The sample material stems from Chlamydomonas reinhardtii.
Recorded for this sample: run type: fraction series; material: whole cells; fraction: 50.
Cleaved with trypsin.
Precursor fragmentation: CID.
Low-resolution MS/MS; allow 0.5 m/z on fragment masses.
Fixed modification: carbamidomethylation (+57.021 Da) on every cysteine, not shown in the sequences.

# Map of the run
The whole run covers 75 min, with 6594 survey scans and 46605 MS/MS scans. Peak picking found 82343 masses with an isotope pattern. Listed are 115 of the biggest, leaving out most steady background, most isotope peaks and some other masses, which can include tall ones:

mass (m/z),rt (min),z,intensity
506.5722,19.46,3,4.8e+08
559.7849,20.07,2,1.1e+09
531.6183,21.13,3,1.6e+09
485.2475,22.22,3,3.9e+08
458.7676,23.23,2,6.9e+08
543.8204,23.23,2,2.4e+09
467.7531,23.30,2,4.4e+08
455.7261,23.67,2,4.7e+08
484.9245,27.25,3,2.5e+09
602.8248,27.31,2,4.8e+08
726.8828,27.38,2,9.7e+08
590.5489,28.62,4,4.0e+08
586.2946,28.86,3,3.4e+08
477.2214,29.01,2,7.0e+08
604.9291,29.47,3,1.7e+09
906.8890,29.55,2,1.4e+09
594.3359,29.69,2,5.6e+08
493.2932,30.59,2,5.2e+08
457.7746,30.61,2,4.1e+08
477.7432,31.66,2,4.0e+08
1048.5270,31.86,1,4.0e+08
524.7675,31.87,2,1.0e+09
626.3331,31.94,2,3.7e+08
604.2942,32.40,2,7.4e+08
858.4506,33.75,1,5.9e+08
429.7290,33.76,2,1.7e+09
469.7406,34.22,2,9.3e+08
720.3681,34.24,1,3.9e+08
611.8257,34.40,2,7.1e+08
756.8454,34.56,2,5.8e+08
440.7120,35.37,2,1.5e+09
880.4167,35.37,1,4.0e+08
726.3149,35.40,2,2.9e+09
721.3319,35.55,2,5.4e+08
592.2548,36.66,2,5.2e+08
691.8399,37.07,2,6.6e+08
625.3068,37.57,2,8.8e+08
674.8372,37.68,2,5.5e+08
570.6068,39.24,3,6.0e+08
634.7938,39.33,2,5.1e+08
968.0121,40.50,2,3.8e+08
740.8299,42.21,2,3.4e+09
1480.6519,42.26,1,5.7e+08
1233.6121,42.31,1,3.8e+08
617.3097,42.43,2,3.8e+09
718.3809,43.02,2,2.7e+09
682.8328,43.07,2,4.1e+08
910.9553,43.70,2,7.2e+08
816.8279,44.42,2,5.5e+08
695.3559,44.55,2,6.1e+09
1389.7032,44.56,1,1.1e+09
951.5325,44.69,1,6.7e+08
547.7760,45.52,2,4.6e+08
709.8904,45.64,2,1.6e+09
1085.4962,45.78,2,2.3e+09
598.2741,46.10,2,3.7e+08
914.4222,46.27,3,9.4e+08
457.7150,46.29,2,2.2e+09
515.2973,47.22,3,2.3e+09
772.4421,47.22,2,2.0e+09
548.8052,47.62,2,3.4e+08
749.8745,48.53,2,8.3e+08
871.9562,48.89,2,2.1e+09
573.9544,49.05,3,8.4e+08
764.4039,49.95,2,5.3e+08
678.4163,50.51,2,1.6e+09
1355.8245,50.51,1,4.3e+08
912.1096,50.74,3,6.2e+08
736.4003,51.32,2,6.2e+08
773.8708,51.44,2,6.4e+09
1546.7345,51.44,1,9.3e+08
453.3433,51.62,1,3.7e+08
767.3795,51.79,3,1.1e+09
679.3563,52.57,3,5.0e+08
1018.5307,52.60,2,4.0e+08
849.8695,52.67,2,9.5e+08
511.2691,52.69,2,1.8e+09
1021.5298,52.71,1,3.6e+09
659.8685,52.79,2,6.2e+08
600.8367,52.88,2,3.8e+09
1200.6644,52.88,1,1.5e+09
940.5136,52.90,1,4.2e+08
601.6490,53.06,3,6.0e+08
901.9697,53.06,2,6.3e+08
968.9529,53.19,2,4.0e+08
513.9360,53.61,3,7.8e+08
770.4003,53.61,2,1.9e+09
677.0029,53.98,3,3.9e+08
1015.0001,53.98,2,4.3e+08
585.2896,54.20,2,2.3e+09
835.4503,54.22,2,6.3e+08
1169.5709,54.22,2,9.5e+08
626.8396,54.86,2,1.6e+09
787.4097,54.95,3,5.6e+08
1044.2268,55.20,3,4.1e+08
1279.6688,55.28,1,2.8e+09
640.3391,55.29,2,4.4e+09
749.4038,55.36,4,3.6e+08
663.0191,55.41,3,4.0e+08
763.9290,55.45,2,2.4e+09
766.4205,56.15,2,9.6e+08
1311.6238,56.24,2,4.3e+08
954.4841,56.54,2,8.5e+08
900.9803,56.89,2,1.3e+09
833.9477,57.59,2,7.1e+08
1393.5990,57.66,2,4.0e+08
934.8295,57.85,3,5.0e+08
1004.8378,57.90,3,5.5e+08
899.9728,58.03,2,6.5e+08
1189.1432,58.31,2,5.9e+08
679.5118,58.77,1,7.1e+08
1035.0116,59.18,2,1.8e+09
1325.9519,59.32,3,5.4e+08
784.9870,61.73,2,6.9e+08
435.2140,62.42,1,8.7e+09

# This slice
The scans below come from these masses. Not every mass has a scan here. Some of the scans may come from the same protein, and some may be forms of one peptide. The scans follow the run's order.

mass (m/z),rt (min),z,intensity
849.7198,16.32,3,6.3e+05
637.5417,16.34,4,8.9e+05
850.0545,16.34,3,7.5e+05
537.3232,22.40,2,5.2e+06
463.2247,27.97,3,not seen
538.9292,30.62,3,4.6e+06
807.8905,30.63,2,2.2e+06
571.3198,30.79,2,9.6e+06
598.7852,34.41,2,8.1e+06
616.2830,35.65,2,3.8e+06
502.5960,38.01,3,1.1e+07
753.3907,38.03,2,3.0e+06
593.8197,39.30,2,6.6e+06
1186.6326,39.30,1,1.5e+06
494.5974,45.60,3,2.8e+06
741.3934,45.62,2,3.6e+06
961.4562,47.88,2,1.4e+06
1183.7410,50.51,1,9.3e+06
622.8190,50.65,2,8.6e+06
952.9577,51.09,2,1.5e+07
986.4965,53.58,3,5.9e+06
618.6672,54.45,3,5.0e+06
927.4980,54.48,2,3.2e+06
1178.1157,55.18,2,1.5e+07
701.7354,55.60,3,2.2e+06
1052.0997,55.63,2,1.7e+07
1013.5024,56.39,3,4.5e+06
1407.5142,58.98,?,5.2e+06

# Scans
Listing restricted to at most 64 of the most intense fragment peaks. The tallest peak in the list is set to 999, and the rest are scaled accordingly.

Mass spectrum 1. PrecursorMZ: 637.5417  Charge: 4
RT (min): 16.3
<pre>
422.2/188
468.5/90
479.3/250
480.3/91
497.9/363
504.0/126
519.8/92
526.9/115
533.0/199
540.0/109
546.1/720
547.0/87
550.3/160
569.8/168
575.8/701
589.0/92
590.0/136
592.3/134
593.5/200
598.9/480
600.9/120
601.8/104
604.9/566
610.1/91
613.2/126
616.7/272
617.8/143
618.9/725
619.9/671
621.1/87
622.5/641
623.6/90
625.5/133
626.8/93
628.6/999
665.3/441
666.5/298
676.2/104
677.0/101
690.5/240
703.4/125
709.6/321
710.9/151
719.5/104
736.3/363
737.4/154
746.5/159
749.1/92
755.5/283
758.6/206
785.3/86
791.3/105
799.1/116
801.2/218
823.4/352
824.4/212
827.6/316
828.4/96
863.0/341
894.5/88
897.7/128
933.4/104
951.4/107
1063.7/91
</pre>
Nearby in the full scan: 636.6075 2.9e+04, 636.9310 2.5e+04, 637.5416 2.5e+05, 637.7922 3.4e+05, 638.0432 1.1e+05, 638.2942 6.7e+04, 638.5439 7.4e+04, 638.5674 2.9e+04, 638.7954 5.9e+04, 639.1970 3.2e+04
Top candidate: SASAGSAHHASSGAATSASGASADAGFQK
Probability correct: 0.99
Fragment matches:
422.2 → y3
479.3 → y4
480.3 → y4 isotope
550.3 → y5
575.8 → b21^3
604.9 → b22^3
628.6 → b23^3
665.3 → y6
709.6 → b26^3
736.3 → y7
737.4 → y7 isotope
749.1 → y17^2
755.5 → b18^2
799.1 → b19^2
823.4 → y8
824.4 → y8 isotope
827.6 → b20^2
863.0 → b21^2
894.5 → y9
951.4 → y10
1063.7 → b26^2

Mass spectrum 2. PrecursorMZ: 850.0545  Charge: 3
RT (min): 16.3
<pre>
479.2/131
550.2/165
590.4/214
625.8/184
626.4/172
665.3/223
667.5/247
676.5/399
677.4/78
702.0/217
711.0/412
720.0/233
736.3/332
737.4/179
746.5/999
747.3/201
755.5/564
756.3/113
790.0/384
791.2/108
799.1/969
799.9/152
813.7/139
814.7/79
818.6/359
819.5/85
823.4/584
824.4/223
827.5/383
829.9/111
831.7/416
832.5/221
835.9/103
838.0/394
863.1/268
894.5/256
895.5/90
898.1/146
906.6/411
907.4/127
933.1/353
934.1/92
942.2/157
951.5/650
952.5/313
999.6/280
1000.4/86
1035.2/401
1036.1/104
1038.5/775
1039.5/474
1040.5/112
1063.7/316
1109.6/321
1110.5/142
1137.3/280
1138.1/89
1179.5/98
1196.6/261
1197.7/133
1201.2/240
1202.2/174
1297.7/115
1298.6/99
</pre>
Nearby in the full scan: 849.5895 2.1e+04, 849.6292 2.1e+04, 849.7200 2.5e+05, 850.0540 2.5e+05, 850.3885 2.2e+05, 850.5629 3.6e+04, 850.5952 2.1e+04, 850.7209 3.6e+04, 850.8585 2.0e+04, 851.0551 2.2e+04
Top candidate: SASAGSAHHASSGAATSASGASADAGFQK isolated at M+1
Probability correct: 0.99
Fragment matches:
479.2 → y4
550.2 → y5
590.4 → b14^2
625.8 → b15^2
665.3 → y6
667.5 → b16-H2O^2
676.5 → b16^2
720.0 → b17^2
736.3 → y7
737.4 → y7 isotope
746.5 → b18-H2O^2
755.5 → b18^2
790.0 → b19-H2O^2
799.1 → b19^2
823.4 → y8
824.4 → y8 isotope
827.5 → b20^2
835.9 → y19^2
863.1 → b21^2
894.5 → y9
895.5 → y9 isotope
906.6 → b22^2
942.2 → b23^2
951.5 → y10
952.5 → y10 isotope
999.6 → b24^2 or y22-H2O^2
1035.2 → b25^2
1038.5 → y11
1039.5 → y11 isotope
1063.7 → b26^2
1109.6 → y12
1110.5 → y12 isotope
1137.3 → b27^2
1179.5 → b14
1196.6 → y13
1197.7 → y13 isotope
1201.2 → b28^2
1297.7 → y14
1298.6 → y14 isotope

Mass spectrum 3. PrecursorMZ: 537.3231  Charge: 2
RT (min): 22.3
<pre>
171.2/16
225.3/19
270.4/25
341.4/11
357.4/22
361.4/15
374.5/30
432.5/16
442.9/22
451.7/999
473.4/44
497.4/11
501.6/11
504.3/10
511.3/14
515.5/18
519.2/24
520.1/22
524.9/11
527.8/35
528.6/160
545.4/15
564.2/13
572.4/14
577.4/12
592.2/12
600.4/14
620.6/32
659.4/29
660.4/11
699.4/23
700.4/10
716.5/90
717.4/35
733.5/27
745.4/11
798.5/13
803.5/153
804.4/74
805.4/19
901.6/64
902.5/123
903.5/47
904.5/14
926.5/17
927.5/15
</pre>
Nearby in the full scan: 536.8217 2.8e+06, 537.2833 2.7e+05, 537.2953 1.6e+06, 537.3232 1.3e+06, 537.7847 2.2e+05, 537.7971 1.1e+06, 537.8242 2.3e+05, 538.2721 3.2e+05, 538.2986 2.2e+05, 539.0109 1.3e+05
Top candidate: VAVSGSVVVQK isolated at M+1
Probability correct: 0.99
Fragment matches:
270.4 → b3
442.9 → y9-H2O^2
451.7 → y9^2
473.4 → y4
527.8 → parent-H2O^2
528.6 → parent-NH3^2
659.4 → y6
660.4 → y6 isotope
716.5 → y7
717.4 → y7 isotope
803.5 → y8
804.4 → y8 isotope
902.5 → y9
903.5 → y9 isotope

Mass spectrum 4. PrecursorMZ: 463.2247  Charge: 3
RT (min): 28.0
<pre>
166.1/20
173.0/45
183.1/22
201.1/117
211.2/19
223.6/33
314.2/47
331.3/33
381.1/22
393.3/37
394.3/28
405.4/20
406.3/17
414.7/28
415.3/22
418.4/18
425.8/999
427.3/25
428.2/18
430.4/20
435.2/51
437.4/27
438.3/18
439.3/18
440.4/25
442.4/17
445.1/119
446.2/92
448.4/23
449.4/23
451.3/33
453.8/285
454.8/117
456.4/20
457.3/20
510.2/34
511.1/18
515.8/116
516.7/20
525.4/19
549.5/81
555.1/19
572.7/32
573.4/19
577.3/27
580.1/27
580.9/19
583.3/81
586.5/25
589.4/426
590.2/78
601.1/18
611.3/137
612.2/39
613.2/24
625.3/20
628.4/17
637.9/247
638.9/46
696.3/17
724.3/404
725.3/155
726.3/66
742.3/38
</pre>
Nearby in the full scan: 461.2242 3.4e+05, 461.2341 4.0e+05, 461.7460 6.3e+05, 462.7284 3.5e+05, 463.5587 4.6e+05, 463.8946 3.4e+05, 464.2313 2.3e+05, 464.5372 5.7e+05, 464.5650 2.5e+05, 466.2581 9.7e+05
Top candidate: LPFDGAPEDDRR
Probability correct: 0.99
Fragment matches:
183.1 → a2
314.2 → y2-NH3
331.3 → y2
425.8 → y11^3
515.8 → y9^2
583.3 → b6-H2O
589.4 → y10^2
637.9 → y11^2

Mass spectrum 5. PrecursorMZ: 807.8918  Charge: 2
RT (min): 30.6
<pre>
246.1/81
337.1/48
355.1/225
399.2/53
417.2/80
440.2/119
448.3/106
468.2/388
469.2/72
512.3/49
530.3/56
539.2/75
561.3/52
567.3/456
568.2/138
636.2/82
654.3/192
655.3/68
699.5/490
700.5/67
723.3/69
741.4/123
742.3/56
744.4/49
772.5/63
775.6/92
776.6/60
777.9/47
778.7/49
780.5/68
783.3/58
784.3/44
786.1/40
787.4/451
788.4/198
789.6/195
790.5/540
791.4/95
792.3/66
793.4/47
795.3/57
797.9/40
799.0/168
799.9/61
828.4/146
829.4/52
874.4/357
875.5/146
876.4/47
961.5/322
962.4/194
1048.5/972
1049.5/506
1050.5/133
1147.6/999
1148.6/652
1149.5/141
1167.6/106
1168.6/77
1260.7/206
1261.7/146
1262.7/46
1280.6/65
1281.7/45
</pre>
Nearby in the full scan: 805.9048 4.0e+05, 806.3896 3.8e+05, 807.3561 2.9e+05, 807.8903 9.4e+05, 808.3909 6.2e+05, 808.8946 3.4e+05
Top candidate: GCHIVSSSPEILCR
Probability correct: 0.99
Fragment matches:
337.1 → b3-H2O
355.1 → b3
440.2 → a4
448.3 → y3
468.2 → b4
469.2 → b4 isotope
539.2 → a5
561.3 → y4
567.3 → b5
568.2 → b5 isotope
636.2 → b6-H2O
654.3 → b6
655.3 → b6 isotope
699.5 → y12^2
723.3 → b7-H2O
741.4 → b7
742.3 → b7 isotope
787.4 → y6
788.4 → y6 isotope
799.0 → parent-H2O^2
828.4 → b8
829.4 → b8 isotope
874.4 → y7
875.5 → y7 isotope
961.5 → y8
962.4 → y8 isotope
1048.5 → y9
1049.5 → y9 isotope
1147.6 → y10
1148.6 → y10 isotope
1167.6 → b11
1168.6 → b11 isotope
1260.7 → y11
1261.7 → y11 isotope
1280.6 → b12
1281.7 → b12 isotope

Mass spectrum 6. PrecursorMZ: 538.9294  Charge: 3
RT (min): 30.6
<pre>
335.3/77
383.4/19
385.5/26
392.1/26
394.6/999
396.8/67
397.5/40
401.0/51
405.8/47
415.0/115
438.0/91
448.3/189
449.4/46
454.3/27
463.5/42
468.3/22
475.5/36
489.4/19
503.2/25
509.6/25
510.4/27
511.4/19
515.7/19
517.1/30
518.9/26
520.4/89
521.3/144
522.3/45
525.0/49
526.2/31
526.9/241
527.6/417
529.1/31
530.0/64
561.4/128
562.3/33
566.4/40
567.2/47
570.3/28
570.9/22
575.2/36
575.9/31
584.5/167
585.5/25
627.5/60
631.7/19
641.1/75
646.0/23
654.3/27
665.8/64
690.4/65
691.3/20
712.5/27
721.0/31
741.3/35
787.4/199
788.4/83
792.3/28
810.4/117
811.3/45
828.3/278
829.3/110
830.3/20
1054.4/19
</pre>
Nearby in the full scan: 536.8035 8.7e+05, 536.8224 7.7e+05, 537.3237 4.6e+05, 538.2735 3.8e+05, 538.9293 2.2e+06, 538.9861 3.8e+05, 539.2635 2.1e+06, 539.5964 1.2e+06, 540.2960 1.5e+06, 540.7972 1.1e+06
Same neutral mass as scan 5, in a different charge state and at about the same time. The peaks in common include scan 5's b4, b5, b6, b7, b8, y3, y4 and y6.
Top candidate: GCHIVSSSPEILCR
Probability correct: 0.99
Fragment matches:
335.3 → y2
394.6 → y6^2
415.0 → b8^2
438.0 → y7^2
448.3 → y3
449.4 → y3 isotope
468.3 → b4
520.4 → y13^3
525.0 → y9^2
527.6 → b10^2
561.4 → y4
562.3 → y4 isotope
567.2 → b5
584.5 → b11^2
654.3 → b6
690.4 → y5
691.3 → y5 isotope
721.0 → b13^2
741.3 → b7
787.4 → y6
788.4 → y6 isotope
810.4 → b8-H2O
811.3 → b8-H2O isotope
828.3 → b8
829.3 → b8 isotope
1054.4 → b10

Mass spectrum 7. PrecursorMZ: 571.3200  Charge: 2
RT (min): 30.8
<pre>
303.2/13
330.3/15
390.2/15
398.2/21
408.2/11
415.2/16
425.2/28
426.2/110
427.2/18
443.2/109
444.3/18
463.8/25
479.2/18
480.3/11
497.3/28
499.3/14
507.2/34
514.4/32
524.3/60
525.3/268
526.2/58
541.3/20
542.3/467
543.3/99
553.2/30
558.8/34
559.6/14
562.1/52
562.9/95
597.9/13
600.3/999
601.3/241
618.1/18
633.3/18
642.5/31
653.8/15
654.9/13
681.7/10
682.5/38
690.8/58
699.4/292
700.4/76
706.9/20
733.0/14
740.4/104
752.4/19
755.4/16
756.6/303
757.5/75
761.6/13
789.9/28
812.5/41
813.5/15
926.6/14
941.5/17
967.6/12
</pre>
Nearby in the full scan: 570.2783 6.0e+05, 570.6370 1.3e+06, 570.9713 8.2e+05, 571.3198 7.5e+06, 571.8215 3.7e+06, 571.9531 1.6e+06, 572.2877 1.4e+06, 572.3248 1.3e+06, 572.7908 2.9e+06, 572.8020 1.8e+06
Top candidate: SGANLVPLSQR
Probability correct: 0.99
Fragment matches:
425.2 → b5-H2O
426.2 → b5-NH3
427.2 → b5-NH3 isotope
443.2 → b5
444.3 → b5 isotope
463.8 → y8^2
514.4 → a6
524.3 → b6-H2O
525.3 → b6-NH3
526.2 → b6-NH3 isotope
542.3 → b6
543.3 → b6 isotope
600.3 → y5
601.3 → y5 isotope
682.5 → y6-NH3
699.4 → y6
700.4 → y6 isotope
812.5 → y7
813.5 → y7 isotope

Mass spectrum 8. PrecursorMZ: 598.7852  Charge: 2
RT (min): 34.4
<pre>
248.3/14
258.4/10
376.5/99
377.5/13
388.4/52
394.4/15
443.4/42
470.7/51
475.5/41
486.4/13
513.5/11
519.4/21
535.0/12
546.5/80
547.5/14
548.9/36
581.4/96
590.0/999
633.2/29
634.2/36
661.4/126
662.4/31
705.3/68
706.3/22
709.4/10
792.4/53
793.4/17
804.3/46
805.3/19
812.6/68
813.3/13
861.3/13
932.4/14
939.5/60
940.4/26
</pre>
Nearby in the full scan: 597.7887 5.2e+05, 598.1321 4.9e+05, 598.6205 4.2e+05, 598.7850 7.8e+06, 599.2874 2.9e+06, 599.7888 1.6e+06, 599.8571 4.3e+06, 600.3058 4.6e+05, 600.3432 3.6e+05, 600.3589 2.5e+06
Top candidate: QEFMDAVGATK
Probability correct: 0.99
Fragment matches:
248.3 → y2
376.5 → y4
388.4 → b3-NH3
470.7 → y9^2
475.5 → y5
519.4 → b4-NH3
546.5 → y6
547.5 → y6 isotope
590.0 → parent-H2O^2
634.2 → b5-NH3
661.4 → y7
662.4 → y7 isotope
792.4 → y8
793.4 → y8 isotope
939.5 → y9
940.4 → y9 isotope

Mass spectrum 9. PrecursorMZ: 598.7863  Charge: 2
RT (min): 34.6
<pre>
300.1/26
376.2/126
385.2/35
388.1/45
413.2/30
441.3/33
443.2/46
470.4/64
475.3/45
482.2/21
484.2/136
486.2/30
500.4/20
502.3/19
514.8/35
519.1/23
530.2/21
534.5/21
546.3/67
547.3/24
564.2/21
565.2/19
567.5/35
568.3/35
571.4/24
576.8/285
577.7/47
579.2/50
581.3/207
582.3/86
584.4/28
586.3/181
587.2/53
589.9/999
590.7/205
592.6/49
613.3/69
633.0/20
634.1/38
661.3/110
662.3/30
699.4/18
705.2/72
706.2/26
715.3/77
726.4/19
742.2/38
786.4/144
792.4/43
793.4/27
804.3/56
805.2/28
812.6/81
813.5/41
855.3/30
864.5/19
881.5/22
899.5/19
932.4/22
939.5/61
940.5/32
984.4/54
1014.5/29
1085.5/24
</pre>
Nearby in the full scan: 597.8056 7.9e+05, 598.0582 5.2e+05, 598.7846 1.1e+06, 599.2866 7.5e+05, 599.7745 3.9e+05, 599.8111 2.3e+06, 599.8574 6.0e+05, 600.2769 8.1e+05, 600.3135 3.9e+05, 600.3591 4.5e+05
Same precursor as scan 8 and at about the same time. The peaks in common include scan 8's y4, y5, y6, y7, y8 and y9.
Top candidate: QEFMDAVGATK
Probability correct: 0.99
Fragment matches:
376.2 → y4
388.1 → b3-NH3
475.3 → y5
519.1 → b4-NH3
546.3 → y6
547.3 → y6 isotope
589.9 → parent-H2O^2
634.1 → b5-NH3
661.3 → y7
662.3 → y7 isotope
705.2 → b6-NH3
706.2 → b6-NH3 isotope
792.4 → y8
804.3 → b7-NH3
805.2 → b7-NH3 isotope
932.4 → b9-NH3
939.5 → y9
940.5 → y9 isotope

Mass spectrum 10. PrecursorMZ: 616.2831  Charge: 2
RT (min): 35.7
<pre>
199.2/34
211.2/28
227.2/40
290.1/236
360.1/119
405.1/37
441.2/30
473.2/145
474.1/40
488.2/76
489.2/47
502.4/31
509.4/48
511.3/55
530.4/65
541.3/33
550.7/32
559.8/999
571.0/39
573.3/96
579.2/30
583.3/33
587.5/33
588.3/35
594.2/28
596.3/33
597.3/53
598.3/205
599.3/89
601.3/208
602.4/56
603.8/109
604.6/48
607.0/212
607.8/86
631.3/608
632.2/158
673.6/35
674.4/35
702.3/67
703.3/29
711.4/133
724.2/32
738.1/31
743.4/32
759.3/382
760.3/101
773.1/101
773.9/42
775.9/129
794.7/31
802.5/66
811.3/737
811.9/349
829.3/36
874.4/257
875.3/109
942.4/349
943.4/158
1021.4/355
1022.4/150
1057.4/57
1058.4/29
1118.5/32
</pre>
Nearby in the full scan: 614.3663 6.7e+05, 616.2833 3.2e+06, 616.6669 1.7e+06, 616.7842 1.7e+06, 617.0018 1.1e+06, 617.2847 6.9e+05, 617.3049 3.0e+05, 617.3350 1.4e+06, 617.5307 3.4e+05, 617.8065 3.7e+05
Top candidate: LPFDGAPEDDR
Probability correct: 0.99
Fragment matches:
211.2 → b2
290.1 → y2
405.1 → y3
473.2 → b4
474.1 → b4 isotope
511.3 → y9^2
530.4 → b5
559.8 → y10^2
573.3 → a6
583.3 → b6-H2O
601.3 → b6
602.4 → b6 isotope
631.3 → y5
632.2 → y5 isotope
702.3 → y6
703.3 → y6 isotope
759.3 → y7
760.3 → y7 isotope
874.4 → y8
875.3 → y8 isotope
942.4 → b9
943.4 → b9 isotope
1021.4 → y9
1022.4 → y9 isotope
1057.4 → b10
1058.4 → b10 isotope
1118.5 → y10

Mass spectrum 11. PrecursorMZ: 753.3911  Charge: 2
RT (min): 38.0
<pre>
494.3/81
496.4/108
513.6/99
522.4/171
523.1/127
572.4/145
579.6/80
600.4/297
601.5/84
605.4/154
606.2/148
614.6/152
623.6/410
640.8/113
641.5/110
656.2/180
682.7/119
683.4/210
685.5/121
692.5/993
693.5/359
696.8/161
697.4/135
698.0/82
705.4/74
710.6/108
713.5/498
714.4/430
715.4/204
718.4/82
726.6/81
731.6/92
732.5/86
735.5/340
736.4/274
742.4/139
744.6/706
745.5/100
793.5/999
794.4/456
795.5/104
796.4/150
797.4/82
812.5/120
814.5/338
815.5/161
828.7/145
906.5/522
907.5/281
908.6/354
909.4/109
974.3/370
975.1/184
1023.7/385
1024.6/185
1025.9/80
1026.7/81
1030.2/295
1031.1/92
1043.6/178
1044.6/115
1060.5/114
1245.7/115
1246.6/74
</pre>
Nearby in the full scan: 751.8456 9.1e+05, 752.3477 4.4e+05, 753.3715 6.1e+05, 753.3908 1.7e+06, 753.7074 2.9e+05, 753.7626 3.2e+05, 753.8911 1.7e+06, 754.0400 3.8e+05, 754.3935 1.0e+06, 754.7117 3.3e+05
Top candidate: IFSDHLTPVSAYR
Probability correct: 0.99
Fragment matches:
496.4 → y4
522.4 → y9^2
572.4 → a5
600.4 → b5
601.5 → b5 isotope
623.6 → y11^2
692.5 → y6
693.5 → y6 isotope
713.5 → b6
744.6 → parent-H2O^2
793.5 → y7
794.4 → y7 isotope
796.4 → b7-H2O
797.4 → b7-H2O isotope
814.5 → b7
815.5 → b7 isotope
906.5 → y8
907.5 → y8 isotope
1043.6 → y9
1044.6 → y9 isotope
1245.7 → y11
1246.6 → y11 isotope

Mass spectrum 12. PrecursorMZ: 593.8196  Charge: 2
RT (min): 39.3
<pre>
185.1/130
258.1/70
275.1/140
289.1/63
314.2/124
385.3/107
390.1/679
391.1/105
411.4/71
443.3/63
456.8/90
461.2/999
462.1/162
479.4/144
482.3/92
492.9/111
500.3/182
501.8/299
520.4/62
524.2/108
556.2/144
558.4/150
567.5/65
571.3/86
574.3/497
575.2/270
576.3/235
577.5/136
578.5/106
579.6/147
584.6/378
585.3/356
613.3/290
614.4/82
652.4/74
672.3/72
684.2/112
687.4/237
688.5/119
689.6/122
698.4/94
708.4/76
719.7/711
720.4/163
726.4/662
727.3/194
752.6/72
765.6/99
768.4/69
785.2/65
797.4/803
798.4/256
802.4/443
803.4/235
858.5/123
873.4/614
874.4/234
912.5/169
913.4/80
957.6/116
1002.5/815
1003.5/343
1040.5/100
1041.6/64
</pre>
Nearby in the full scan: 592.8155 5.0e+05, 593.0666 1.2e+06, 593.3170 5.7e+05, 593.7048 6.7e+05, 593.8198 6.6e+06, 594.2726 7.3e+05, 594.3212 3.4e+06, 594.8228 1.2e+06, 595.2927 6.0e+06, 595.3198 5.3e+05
Top candidate: ALEADLLADQK
Probability correct: 0.99
Fragment matches:
185.1 → b2
258.1 → y2-NH3
275.1 → y2
314.2 → b3
385.3 → b4
390.1 → y3
391.1 → y3 isotope
443.3 → y4-H2O
461.2 → y4
462.1 → y4 isotope
482.3 → b5-H2O
500.3 → b5
501.8 → y9^2
558.4 → y10^2
574.3 → y5
584.6 → parent-H2O^2
613.3 → b6
614.4 → b6 isotope
687.4 → y6
688.5 → y6 isotope
698.4 → a7
708.4 → b7-H2O
726.4 → b7
727.3 → b7 isotope
797.4 → b8
798.4 → b8 isotope
802.4 → y7
803.4 → y7 isotope
873.4 → y8
874.4 → y8 isotope
912.5 → b9
913.4 → b9 isotope
1002.5 → y9
1003.5 → y9 isotope
1040.5 → b10
1041.6 → b10 isotope

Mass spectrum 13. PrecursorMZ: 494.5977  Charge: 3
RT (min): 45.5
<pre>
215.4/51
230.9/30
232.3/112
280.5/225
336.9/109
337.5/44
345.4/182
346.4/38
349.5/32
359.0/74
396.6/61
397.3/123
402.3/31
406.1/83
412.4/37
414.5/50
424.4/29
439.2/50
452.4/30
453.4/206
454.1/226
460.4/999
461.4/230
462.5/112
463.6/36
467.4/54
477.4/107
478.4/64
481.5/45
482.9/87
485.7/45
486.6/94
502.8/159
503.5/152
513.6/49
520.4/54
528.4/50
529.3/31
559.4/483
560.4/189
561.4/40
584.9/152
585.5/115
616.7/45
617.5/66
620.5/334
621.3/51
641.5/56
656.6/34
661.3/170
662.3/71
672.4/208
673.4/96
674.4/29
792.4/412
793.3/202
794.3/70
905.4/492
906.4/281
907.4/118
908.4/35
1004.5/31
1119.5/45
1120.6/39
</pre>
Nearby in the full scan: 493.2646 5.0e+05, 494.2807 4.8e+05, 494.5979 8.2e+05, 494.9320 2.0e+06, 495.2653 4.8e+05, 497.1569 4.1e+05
Top candidate: EIAEHVMLVDLGR
Probability correct: 0.99
Fragment matches:
230.9 → y4^2
232.3 → y2
280.5 → y5^2
336.9 → y6^2
345.4 → y3
402.3 → y7^2
406.1 → b7^2
453.4 → b8-H2O^2
460.4 → y4
461.4 → y4 isotope
502.8 → b9-H2O^2
520.4 → y9^2
559.4 → y5
560.4 → y5 isotope
584.9 → y10^2
620.5 → y11^2
672.4 → y6
673.4 → y6 isotope

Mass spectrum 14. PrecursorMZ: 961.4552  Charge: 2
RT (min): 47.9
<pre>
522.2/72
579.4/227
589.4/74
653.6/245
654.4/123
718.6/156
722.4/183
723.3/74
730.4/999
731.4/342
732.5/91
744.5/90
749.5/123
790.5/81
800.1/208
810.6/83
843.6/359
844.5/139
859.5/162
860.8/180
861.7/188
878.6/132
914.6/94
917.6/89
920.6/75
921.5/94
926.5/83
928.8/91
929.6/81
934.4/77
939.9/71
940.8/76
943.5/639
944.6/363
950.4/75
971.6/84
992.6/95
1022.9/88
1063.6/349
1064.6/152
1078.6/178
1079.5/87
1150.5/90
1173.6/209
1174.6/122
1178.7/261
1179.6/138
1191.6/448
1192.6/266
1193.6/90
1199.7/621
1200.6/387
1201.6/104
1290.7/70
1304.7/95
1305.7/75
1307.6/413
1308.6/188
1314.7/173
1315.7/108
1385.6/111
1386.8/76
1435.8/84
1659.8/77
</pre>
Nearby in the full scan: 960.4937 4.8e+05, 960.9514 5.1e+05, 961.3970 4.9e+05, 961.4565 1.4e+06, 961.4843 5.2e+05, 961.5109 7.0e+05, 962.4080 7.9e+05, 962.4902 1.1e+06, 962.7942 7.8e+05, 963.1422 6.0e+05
Top candidate: TVTSM[Oxidation]ADPMQLPEEISR isolated at M+1
Probability correct: 0.99
Fragment matches:
579.4 → a6
589.4 → b6-H2O
722.4 → b7
723.3 → b7 isotope
730.4 → y6
731.4 → y6 isotope
810.6 → y14^2
843.6 → y7
844.5 → y7 isotope
950.4 → b9
971.6 → y8
1078.6 → b10
1079.5 → b10 isotope
1173.6 → b11-H2O
1191.6 → b11
1192.6 → b11 isotope
1199.7 → y10
1200.6 → y10 isotope
1314.7 → y11
1315.7 → y11 isotope
1385.6 → y12
1386.8 → y12 isotope
1659.8 → b15

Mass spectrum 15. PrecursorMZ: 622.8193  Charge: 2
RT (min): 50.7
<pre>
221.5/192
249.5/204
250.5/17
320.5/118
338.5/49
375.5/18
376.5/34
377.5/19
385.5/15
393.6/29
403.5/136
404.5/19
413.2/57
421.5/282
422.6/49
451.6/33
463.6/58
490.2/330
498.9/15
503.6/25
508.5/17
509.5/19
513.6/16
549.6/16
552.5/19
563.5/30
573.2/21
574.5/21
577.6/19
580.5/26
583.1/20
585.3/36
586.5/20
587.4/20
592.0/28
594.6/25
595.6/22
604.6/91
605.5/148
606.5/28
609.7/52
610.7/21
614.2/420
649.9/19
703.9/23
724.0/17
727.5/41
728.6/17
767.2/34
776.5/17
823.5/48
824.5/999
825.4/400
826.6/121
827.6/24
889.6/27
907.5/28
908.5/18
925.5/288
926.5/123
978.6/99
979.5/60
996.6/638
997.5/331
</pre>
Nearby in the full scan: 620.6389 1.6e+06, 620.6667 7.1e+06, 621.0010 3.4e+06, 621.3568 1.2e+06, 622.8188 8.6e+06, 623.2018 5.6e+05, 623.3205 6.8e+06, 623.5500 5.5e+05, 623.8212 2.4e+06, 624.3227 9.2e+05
Top candidate: TFATPFEIYR
Probability correct: 0.99
Fragment matches:
221.5 → a2
249.5 → b2
320.5 → b3
338.5 → y2
403.5 → b4-H2O
404.5 → b4-H2O isotope
421.5 → b4
422.6 → b4 isotope
451.6 → y3
463.6 → y7^2
490.2 → y8-H2O^2
580.5 → y4
614.2 → parent-H2O^2
727.5 → y5
728.6 → y5 isotope
824.5 → y6
825.4 → y6 isotope
889.6 → b8-H2O
925.5 → y7
926.5 → y7 isotope
978.6 → y8-H2O
979.5 → y8-H2O isotope
996.6 → y8
997.5 → y8 isotope

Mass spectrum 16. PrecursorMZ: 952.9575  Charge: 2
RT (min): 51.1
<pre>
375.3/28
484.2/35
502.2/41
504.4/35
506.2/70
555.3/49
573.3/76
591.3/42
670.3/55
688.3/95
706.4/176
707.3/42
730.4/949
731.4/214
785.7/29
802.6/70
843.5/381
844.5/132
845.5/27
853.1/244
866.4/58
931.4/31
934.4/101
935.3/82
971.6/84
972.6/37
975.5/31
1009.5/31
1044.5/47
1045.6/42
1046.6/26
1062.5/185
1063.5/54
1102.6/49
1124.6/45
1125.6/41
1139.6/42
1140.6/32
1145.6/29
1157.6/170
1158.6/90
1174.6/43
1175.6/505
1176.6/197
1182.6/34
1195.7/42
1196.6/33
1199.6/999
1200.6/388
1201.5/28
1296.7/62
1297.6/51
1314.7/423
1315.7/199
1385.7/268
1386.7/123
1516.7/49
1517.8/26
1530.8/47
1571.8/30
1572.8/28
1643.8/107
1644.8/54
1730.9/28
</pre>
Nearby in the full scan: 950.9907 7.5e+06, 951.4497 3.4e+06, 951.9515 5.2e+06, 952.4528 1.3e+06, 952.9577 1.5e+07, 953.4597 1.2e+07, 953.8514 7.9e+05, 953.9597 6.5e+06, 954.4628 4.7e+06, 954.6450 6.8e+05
Top candidate: TVTSMADPMQLPEEISR
Probability correct: 0.99
Fragment matches:
375.3 → y3
502.2 → b5-H2O
504.4 → y4
573.3 → b6-H2O
591.3 → b6
688.3 → b7-H2O
706.4 → b7
707.3 → b7 isotope
730.4 → y6
731.4 → y6 isotope
802.6 → y14^2
843.5 → y7
844.5 → y7 isotope
853.1 → y15^2
934.4 → b9
971.6 → y8
972.6 → y8 isotope
1044.5 → b10-H2O
1062.5 → b10
1063.5 → b10 isotope
1102.6 → y9
1157.6 → b11-H2O
1175.6 → b11
1176.6 → b11 isotope
1182.6 → y10-NH3
1199.6 → y10
1200.6 → y10 isotope
1296.7 → y11-H2O
1314.7 → y11
1315.7 → y11 isotope
1385.7 → y12
1386.7 → y12 isotope
1516.7 → y13
1517.8 → y13 isotope
1530.8 → b14
1643.8 → b15
1644.8 → b15 isotope
1730.9 → b16

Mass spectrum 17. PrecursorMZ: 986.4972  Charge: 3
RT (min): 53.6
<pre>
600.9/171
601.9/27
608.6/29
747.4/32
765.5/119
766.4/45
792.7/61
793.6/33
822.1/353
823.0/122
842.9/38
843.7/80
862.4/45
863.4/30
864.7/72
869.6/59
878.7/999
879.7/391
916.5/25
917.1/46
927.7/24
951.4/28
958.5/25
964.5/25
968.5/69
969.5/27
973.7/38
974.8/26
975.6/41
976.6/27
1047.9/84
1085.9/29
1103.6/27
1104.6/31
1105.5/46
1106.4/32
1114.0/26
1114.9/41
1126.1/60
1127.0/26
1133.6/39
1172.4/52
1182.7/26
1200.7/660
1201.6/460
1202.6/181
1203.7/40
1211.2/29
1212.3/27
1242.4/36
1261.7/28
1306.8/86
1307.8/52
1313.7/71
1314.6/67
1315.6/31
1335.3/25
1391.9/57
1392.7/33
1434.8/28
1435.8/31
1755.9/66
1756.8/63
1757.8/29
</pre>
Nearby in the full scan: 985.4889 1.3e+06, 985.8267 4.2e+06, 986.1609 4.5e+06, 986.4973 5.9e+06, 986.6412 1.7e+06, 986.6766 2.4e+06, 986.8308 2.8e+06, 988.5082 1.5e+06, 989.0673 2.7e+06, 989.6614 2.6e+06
Top candidate: YSHVMHISSTVTGELLPQLDSWDALR isolated at M+2
Probability correct: 0.90
Fragment matches:
600.9 → y10^2
747.4 → y6
765.5 → b14^2
822.1 → b15^2
862.4 → y7
863.4 → y7 isotope
878.7 → b16^2
958.5 → y8-NH3
975.6 → y8
976.6 → y8 isotope
1047.9 → b19^2
1103.6 → y9
1200.7 → y10
1201.6 → y10 isotope
1242.4 → b11
1313.7 → y11
1314.6 → y11 isotope
1755.9 → b16
1756.8 → b16 isotope

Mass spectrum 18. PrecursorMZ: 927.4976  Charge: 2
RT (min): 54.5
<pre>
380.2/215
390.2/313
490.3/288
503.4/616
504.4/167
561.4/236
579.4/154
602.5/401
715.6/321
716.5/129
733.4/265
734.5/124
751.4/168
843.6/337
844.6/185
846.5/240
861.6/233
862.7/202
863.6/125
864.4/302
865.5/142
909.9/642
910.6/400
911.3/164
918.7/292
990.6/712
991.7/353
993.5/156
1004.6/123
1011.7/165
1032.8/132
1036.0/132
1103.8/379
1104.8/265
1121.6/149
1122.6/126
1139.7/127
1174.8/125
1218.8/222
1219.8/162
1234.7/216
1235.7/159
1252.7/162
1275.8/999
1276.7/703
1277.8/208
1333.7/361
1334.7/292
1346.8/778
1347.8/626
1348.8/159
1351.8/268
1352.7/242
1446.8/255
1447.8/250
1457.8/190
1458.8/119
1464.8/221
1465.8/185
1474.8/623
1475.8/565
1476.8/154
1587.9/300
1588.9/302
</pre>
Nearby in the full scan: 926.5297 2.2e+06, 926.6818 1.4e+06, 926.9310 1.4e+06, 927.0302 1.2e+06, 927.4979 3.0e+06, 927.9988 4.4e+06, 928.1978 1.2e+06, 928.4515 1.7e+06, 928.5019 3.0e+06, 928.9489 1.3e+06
Top candidate: EHIQAGDIFQLVLSQR
Probability correct: 0.99
Fragment matches:
380.2 → b3
390.2 → y3
490.3 → b4-H2O
503.4 → y4
504.4 → y4 isotope
561.4 → b5-H2O
579.4 → b5
602.5 → y5
715.6 → y6
716.5 → y6 isotope
733.4 → b7-H2O
751.4 → b7
843.6 → y7
844.6 → y7 isotope
846.5 → b8-H2O
864.4 → b8
865.5 → b8 isotope
918.7 → parent-H2O^2
990.6 → y8
991.7 → y8 isotope
993.5 → b9-H2O
1011.7 → b9
1103.8 → y9
1104.8 → y9 isotope
1121.6 → b10-H2O
1139.7 → b10
1218.8 → y10
1219.8 → y10 isotope
1234.7 → b11-H2O
1252.7 → b11
1275.8 → y11
1276.7 → y11 isotope
1333.7 → b12-H2O
1346.8 → y12
1347.8 → y12 isotope
1351.8 → b12
1352.7 → b12 isotope
1446.8 → b13-H2O
1457.8 → y13-NH3
1458.8 → y13-NH3 isotope
1464.8 → b13
1465.8 → b13 isotope
1474.8 → y13
1475.8 → y13 isotope
1587.9 → y14
1588.9 → y14 isotope

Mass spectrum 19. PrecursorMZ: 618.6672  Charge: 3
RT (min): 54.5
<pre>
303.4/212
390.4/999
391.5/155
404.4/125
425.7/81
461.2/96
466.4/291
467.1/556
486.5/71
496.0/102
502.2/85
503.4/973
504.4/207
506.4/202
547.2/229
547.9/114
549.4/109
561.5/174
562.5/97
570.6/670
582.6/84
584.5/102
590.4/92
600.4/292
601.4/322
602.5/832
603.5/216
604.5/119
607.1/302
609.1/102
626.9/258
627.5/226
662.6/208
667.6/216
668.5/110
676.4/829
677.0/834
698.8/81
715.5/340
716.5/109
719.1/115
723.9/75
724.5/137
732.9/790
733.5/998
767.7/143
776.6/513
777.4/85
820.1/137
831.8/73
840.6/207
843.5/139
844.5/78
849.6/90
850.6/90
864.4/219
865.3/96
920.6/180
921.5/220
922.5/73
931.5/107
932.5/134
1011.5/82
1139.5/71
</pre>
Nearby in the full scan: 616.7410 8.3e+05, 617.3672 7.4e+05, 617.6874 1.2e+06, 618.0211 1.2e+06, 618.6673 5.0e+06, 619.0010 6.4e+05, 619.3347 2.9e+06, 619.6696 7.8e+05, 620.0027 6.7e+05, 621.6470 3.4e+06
The same neutral mass as scan 18, at another charge and at about the same time. Shared peaks include that scan's b8, b9, b10, y3, y4, y5, y6 and y7.
Top candidate: EHIQAGDIFQLVLSQR
Probability correct: 0.99
Fragment matches:
303.4 → y2
390.4 → y3
391.5 → y3 isotope
486.5 → y4-NH3
496.0 → y8^2
503.4 → y4
504.4 → y4 isotope
506.4 → b9^2
561.5 → b10-H2O^2 or b5-H2O
570.6 → b10^2
584.5 → y5-H2O
602.5 → y5
603.5 → y5 isotope
626.9 → b11^2
667.6 → b12-H2O^2
676.4 → b12^2
715.5 → y6
716.5 → y6 isotope
723.9 → b13-H2O^2
732.9 → b13^2
767.7 → b14-H2O^2
776.6 → b14^2
831.8 → b15-H2O^2
840.6 → b15^2
843.5 → y7
844.5 → y7 isotope
864.4 → b8
865.3 → b8 isotope
1011.5 → b9
1139.5 → b10

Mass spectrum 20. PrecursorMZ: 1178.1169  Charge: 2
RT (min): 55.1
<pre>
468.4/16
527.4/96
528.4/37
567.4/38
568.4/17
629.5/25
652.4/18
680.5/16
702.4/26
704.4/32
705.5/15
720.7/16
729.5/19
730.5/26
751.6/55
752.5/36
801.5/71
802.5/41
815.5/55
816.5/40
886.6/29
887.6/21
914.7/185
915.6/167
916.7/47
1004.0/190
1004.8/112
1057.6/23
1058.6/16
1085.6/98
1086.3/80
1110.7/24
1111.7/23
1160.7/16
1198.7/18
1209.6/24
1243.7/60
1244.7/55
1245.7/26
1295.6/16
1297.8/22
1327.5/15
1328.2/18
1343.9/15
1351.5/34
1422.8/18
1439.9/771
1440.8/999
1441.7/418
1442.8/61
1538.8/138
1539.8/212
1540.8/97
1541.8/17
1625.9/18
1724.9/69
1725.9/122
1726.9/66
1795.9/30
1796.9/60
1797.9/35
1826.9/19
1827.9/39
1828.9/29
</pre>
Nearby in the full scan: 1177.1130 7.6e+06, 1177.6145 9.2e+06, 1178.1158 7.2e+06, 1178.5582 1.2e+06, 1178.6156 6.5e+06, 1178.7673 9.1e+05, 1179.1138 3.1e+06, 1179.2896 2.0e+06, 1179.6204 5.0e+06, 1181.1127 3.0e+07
Top candidate: IAYPIAWVPVGEQ[Deamidated]EASDPAALR isolated at M+1
Probability correct: 0.70
Next best: IAYPIAWVPVGEQEASDPAALR isolated at M+2, probability 0.15
Deamidation and a 13C precursor both add about 1 Da.
Fragment matches, assuming the first:
527.4 → y5
528.4 → y5 isotope
629.5 → b6
729.5 → y7
815.5 → b7
886.6 → a8
914.7 → b8
1004.0 → y19^2
1058.6 → y10
1085.6 → y20^2
1110.7 → b10
1440.8 → y14
1441.7 → y14 isotope
1539.8 → y15
1540.8 → y15 isotope
1625.9 → b15
1725.9 → y16
1726.9 → y16 isotope
1796.9 → y17
1797.9 → y17 isotope
1827.9 → b17
1828.9 → b17 isotope

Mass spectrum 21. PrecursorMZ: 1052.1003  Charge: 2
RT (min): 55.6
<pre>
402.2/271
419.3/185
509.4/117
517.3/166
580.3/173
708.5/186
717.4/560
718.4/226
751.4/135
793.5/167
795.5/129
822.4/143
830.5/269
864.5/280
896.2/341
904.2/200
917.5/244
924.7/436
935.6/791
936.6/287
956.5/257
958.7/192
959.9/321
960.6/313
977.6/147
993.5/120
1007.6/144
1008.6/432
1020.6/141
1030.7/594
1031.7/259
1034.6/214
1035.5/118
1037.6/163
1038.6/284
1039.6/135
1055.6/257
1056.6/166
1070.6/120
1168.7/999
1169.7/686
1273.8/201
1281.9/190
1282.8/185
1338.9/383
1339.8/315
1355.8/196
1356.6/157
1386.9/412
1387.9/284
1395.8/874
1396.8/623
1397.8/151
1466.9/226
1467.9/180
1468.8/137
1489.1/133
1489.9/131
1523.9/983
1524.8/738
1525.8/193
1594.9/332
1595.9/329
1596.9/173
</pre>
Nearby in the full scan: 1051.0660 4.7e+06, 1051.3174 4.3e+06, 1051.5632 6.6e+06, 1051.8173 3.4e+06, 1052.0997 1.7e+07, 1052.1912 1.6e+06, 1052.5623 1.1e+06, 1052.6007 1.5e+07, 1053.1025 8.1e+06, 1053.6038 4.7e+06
Top candidate: LAAGPVAGAGGLLPGAISLDLNR
Probability correct: 0.99
Fragment matches:
402.2 → y3
509.4 → b6
517.3 → y4
580.3 → b7
708.5 → b9
717.4 → y6
718.4 → y6 isotope
822.4 → b11
830.5 → y7
896.2 → y19^2
917.5 → b12-H2O
924.7 → y20^2
935.6 → b12
936.6 → b12 isotope
1020.6 → a13
1030.7 → b13-H2O
1031.7 → b13-H2O isotope
1037.6 → y10-H2O
1038.6 → y10-NH3
1039.6 → y10-NH3 isotope
1055.6 → y10
1056.6 → y10 isotope
1168.7 → y11
1169.7 → y11 isotope
1273.8 → b16
1281.9 → y12
1282.8 → y12 isotope
1338.9 → y13
1339.8 → y13 isotope
1386.9 → b17
1387.9 → b17 isotope
1395.8 → y14
1396.8 → y14 isotope
1466.9 → y15
1467.9 → y15 isotope
1523.9 → y16
1524.8 → y16 isotope
1594.9 → y17
1595.9 → y17 isotope

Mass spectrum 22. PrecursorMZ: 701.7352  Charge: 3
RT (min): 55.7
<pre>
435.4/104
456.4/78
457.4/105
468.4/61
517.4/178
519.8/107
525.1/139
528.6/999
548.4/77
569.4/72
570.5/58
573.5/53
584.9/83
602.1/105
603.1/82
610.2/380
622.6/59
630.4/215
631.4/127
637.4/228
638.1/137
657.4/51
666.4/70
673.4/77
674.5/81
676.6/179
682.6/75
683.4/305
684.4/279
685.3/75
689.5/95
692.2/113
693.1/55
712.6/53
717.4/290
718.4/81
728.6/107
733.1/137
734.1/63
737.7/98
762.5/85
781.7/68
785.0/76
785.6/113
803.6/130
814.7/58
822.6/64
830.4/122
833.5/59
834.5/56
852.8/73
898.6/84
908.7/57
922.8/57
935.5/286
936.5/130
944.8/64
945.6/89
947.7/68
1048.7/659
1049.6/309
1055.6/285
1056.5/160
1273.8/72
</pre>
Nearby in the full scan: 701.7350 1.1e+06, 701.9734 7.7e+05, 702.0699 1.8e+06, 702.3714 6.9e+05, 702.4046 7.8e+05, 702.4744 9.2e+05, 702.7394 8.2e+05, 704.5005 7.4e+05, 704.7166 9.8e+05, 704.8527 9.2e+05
Same neutral mass as scan 21, in a different charge state and at about the same time. Shared peaks include scan 21's b11, b12, b16, y4, y6, y7 and y10.
Top candidate: LAAGPVAGAGGLLPGAISLDLNR
Probability correct: 0.90
Fragment matches:
468.4 → b12^2
517.4 → y4
525.1 → b13^2
528.6 → y10^2
573.5 → b14^2
584.9 → y11^2
602.1 → b15^2
630.4 → y5
637.4 → b8
689.5 → y14-H2O^2
717.4 → y6
718.4 → y6 isotope
728.6 → b18-H2O^2
737.7 → b18^2
762.5 → y16^2
785.0 → b19-H2O^2
822.6 → b11
830.4 → y7
935.5 → b12
936.5 → b12 isotope
1048.7 → b13
1049.6 → b13 isotope
1055.6 → y10
1056.5 → y10 isotope
1273.8 → b16

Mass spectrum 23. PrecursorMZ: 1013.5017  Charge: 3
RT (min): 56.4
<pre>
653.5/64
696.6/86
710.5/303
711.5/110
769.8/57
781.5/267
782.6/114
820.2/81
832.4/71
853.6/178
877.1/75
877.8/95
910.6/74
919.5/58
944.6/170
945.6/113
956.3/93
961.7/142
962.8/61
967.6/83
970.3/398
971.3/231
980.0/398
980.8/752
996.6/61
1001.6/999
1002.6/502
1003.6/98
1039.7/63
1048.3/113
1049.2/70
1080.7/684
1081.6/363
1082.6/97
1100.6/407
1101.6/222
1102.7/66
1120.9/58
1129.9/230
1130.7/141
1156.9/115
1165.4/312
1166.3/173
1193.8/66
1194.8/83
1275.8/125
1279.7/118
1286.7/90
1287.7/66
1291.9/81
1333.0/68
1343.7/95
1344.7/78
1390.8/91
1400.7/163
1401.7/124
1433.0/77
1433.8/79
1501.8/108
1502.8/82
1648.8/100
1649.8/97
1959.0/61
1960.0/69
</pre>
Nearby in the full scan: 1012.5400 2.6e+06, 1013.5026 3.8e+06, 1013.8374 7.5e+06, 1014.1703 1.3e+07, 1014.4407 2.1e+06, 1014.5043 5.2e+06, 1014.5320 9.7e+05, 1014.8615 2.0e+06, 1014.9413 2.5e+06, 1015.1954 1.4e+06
Top candidate: NWRPAAVDGIPNVFTGGWVGYAGYDTVR
Probability correct: 0.99
Fragment matches:
653.5 → y5
710.5 → y6
711.5 → y6 isotope
769.8 → b14^2
781.5 → y7
782.6 → y7 isotope
820.2 → b15^2
877.1 → b17^2
910.6 → b8
944.6 → y8
945.6 → y8 isotope
967.6 → b9
970.3 → b18^2
980.0 → y18^2
1001.6 → y9
1002.6 → y9 isotope
1048.3 → b20^2
1080.7 → b10
1081.6 → b10 isotope
1100.6 → y10
1101.6 → y10 isotope
1120.9 → b21-H2O^2
1129.9 → b21^2
1165.4 → b22^2
1193.8 → b23^2
1286.7 → y11
1287.7 → y11 isotope
1291.9 → y25^2 or b12
1333.0 → b25^2
1343.7 → y12
1344.7 → y12 isotope
1390.8 → b13
1400.7 → y13
1401.7 → y13 isotope
1433.0 → b27^2
1501.8 → y14
1502.8 → y14 isotope
1648.8 → y15
1649.8 → y15 isotope
1959.0 → y18
1960.0 → y18 isotope

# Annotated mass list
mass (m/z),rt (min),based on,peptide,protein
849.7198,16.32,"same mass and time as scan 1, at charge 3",SASAGSAHHASSGAATSASGASADAGFQK,anthranilate synthase (A0A2K3DRC8)
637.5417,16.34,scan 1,SASAGSAHHASSGAATSASGASADAGFQK,anthranilate synthase (A0A2K3DRC8)
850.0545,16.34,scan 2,SASAGSAHHASSGAATSASGASADAGFQK isolated at M+1,anthranilate synthase (A0A2K3DRC8)
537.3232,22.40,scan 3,VAVSGSVVVQK isolated at M+1,anthranilate synthase (A0A2K3DRC8)
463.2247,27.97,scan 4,LPFDGAPEDDRR,anthranilate synthase (A0A2K3DRC8)
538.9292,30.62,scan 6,GCHIVSSSPEILCR,anthranilate synthase (A0A2K3DRC8)
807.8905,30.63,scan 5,GCHIVSSSPEILCR,anthranilate synthase (A0A2K3DRC8)
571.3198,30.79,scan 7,SGANLVPLSQR,anthranilate synthase (A0A2K3DRC8)
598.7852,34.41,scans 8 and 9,QEFMDAVGATK,anthranilate synthase (A0A2K3DRC8)
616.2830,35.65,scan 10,LPFDGAPEDDR,anthranilate synthase (A0A2K3DRC8)
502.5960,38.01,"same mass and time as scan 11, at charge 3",IFSDHLTPVSAYR,anthranilate synthase (A0A2K3DRC8)
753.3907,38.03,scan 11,IFSDHLTPVSAYR,anthranilate synthase (A0A2K3DRC8)
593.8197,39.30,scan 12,ALEADLLADQK,anthranilate synthase (A0A2K3DRC8)
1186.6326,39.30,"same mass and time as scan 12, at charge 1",ALEADLLADQK,anthranilate synthase (A0A2K3DRC8)
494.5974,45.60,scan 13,EIAEHVMLVDLGR,anthranilate synthase (A0A2K3DRC8)
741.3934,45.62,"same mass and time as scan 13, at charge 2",EIAEHVMLVDLGR,anthranilate synthase (A0A2K3DRC8)
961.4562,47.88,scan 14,TVTSM[Oxidation]ADPMQLPEEISR isolated at M+1,anthranilate synthase (A0A2K3DRC8)
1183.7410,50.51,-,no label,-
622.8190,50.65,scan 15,TFATPFEIYR,anthranilate synthase (A0A2K3DRC8)
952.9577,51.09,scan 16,TVTSMADPMQLPEEISR,anthranilate synthase (A0A2K3DRC8)
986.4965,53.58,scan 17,YSHVMHISSTVTGELLPQLDSWDALR isolated at M+2,anthranilate synthase (A0A2K3DRC8)
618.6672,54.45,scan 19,EHIQAGDIFQLVLSQR,anthranilate synthase (A0A2K3DRC8)
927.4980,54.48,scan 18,EHIQAGDIFQLVLSQR,anthranilate synthase (A0A2K3DRC8)
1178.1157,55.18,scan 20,IAYPIAWVPVGEQ[Deamidated]EASDPAALR isolated at M+1 (uncertain),anthranilate synthase (A0A2K3DRC8)
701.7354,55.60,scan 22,LAAGPVAGAGGLLPGAISLDLNR,anthranilate synthase (A0A2K3DRC8)
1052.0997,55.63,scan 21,LAAGPVAGAGGLLPGAISLDLNR,anthranilate synthase (A0A2K3DRC8)
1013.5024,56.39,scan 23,NWRPAAVDGIPNVFTGGWVGYAGYDTVR,anthranilate synthase (A0A2K3DRC8)
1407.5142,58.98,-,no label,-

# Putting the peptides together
- Scans 1, 2, 3, 4, 5, 6, 7, 8, 9, 10, 11, 12, 13, 14, 15, 16, 17, 18, 19, 20, 21, 22 and 23: 17 peptides of anthranilate synthase (CHLRE_06g306601v5, A0A2K3DRC8). These scans cover residues 57-85, 92-115, 171-215, 222-233, 254-275, 292-314, 327-353, 358-367, 385-398, 425-448, 454-464 and 471-496 of its 626 residues.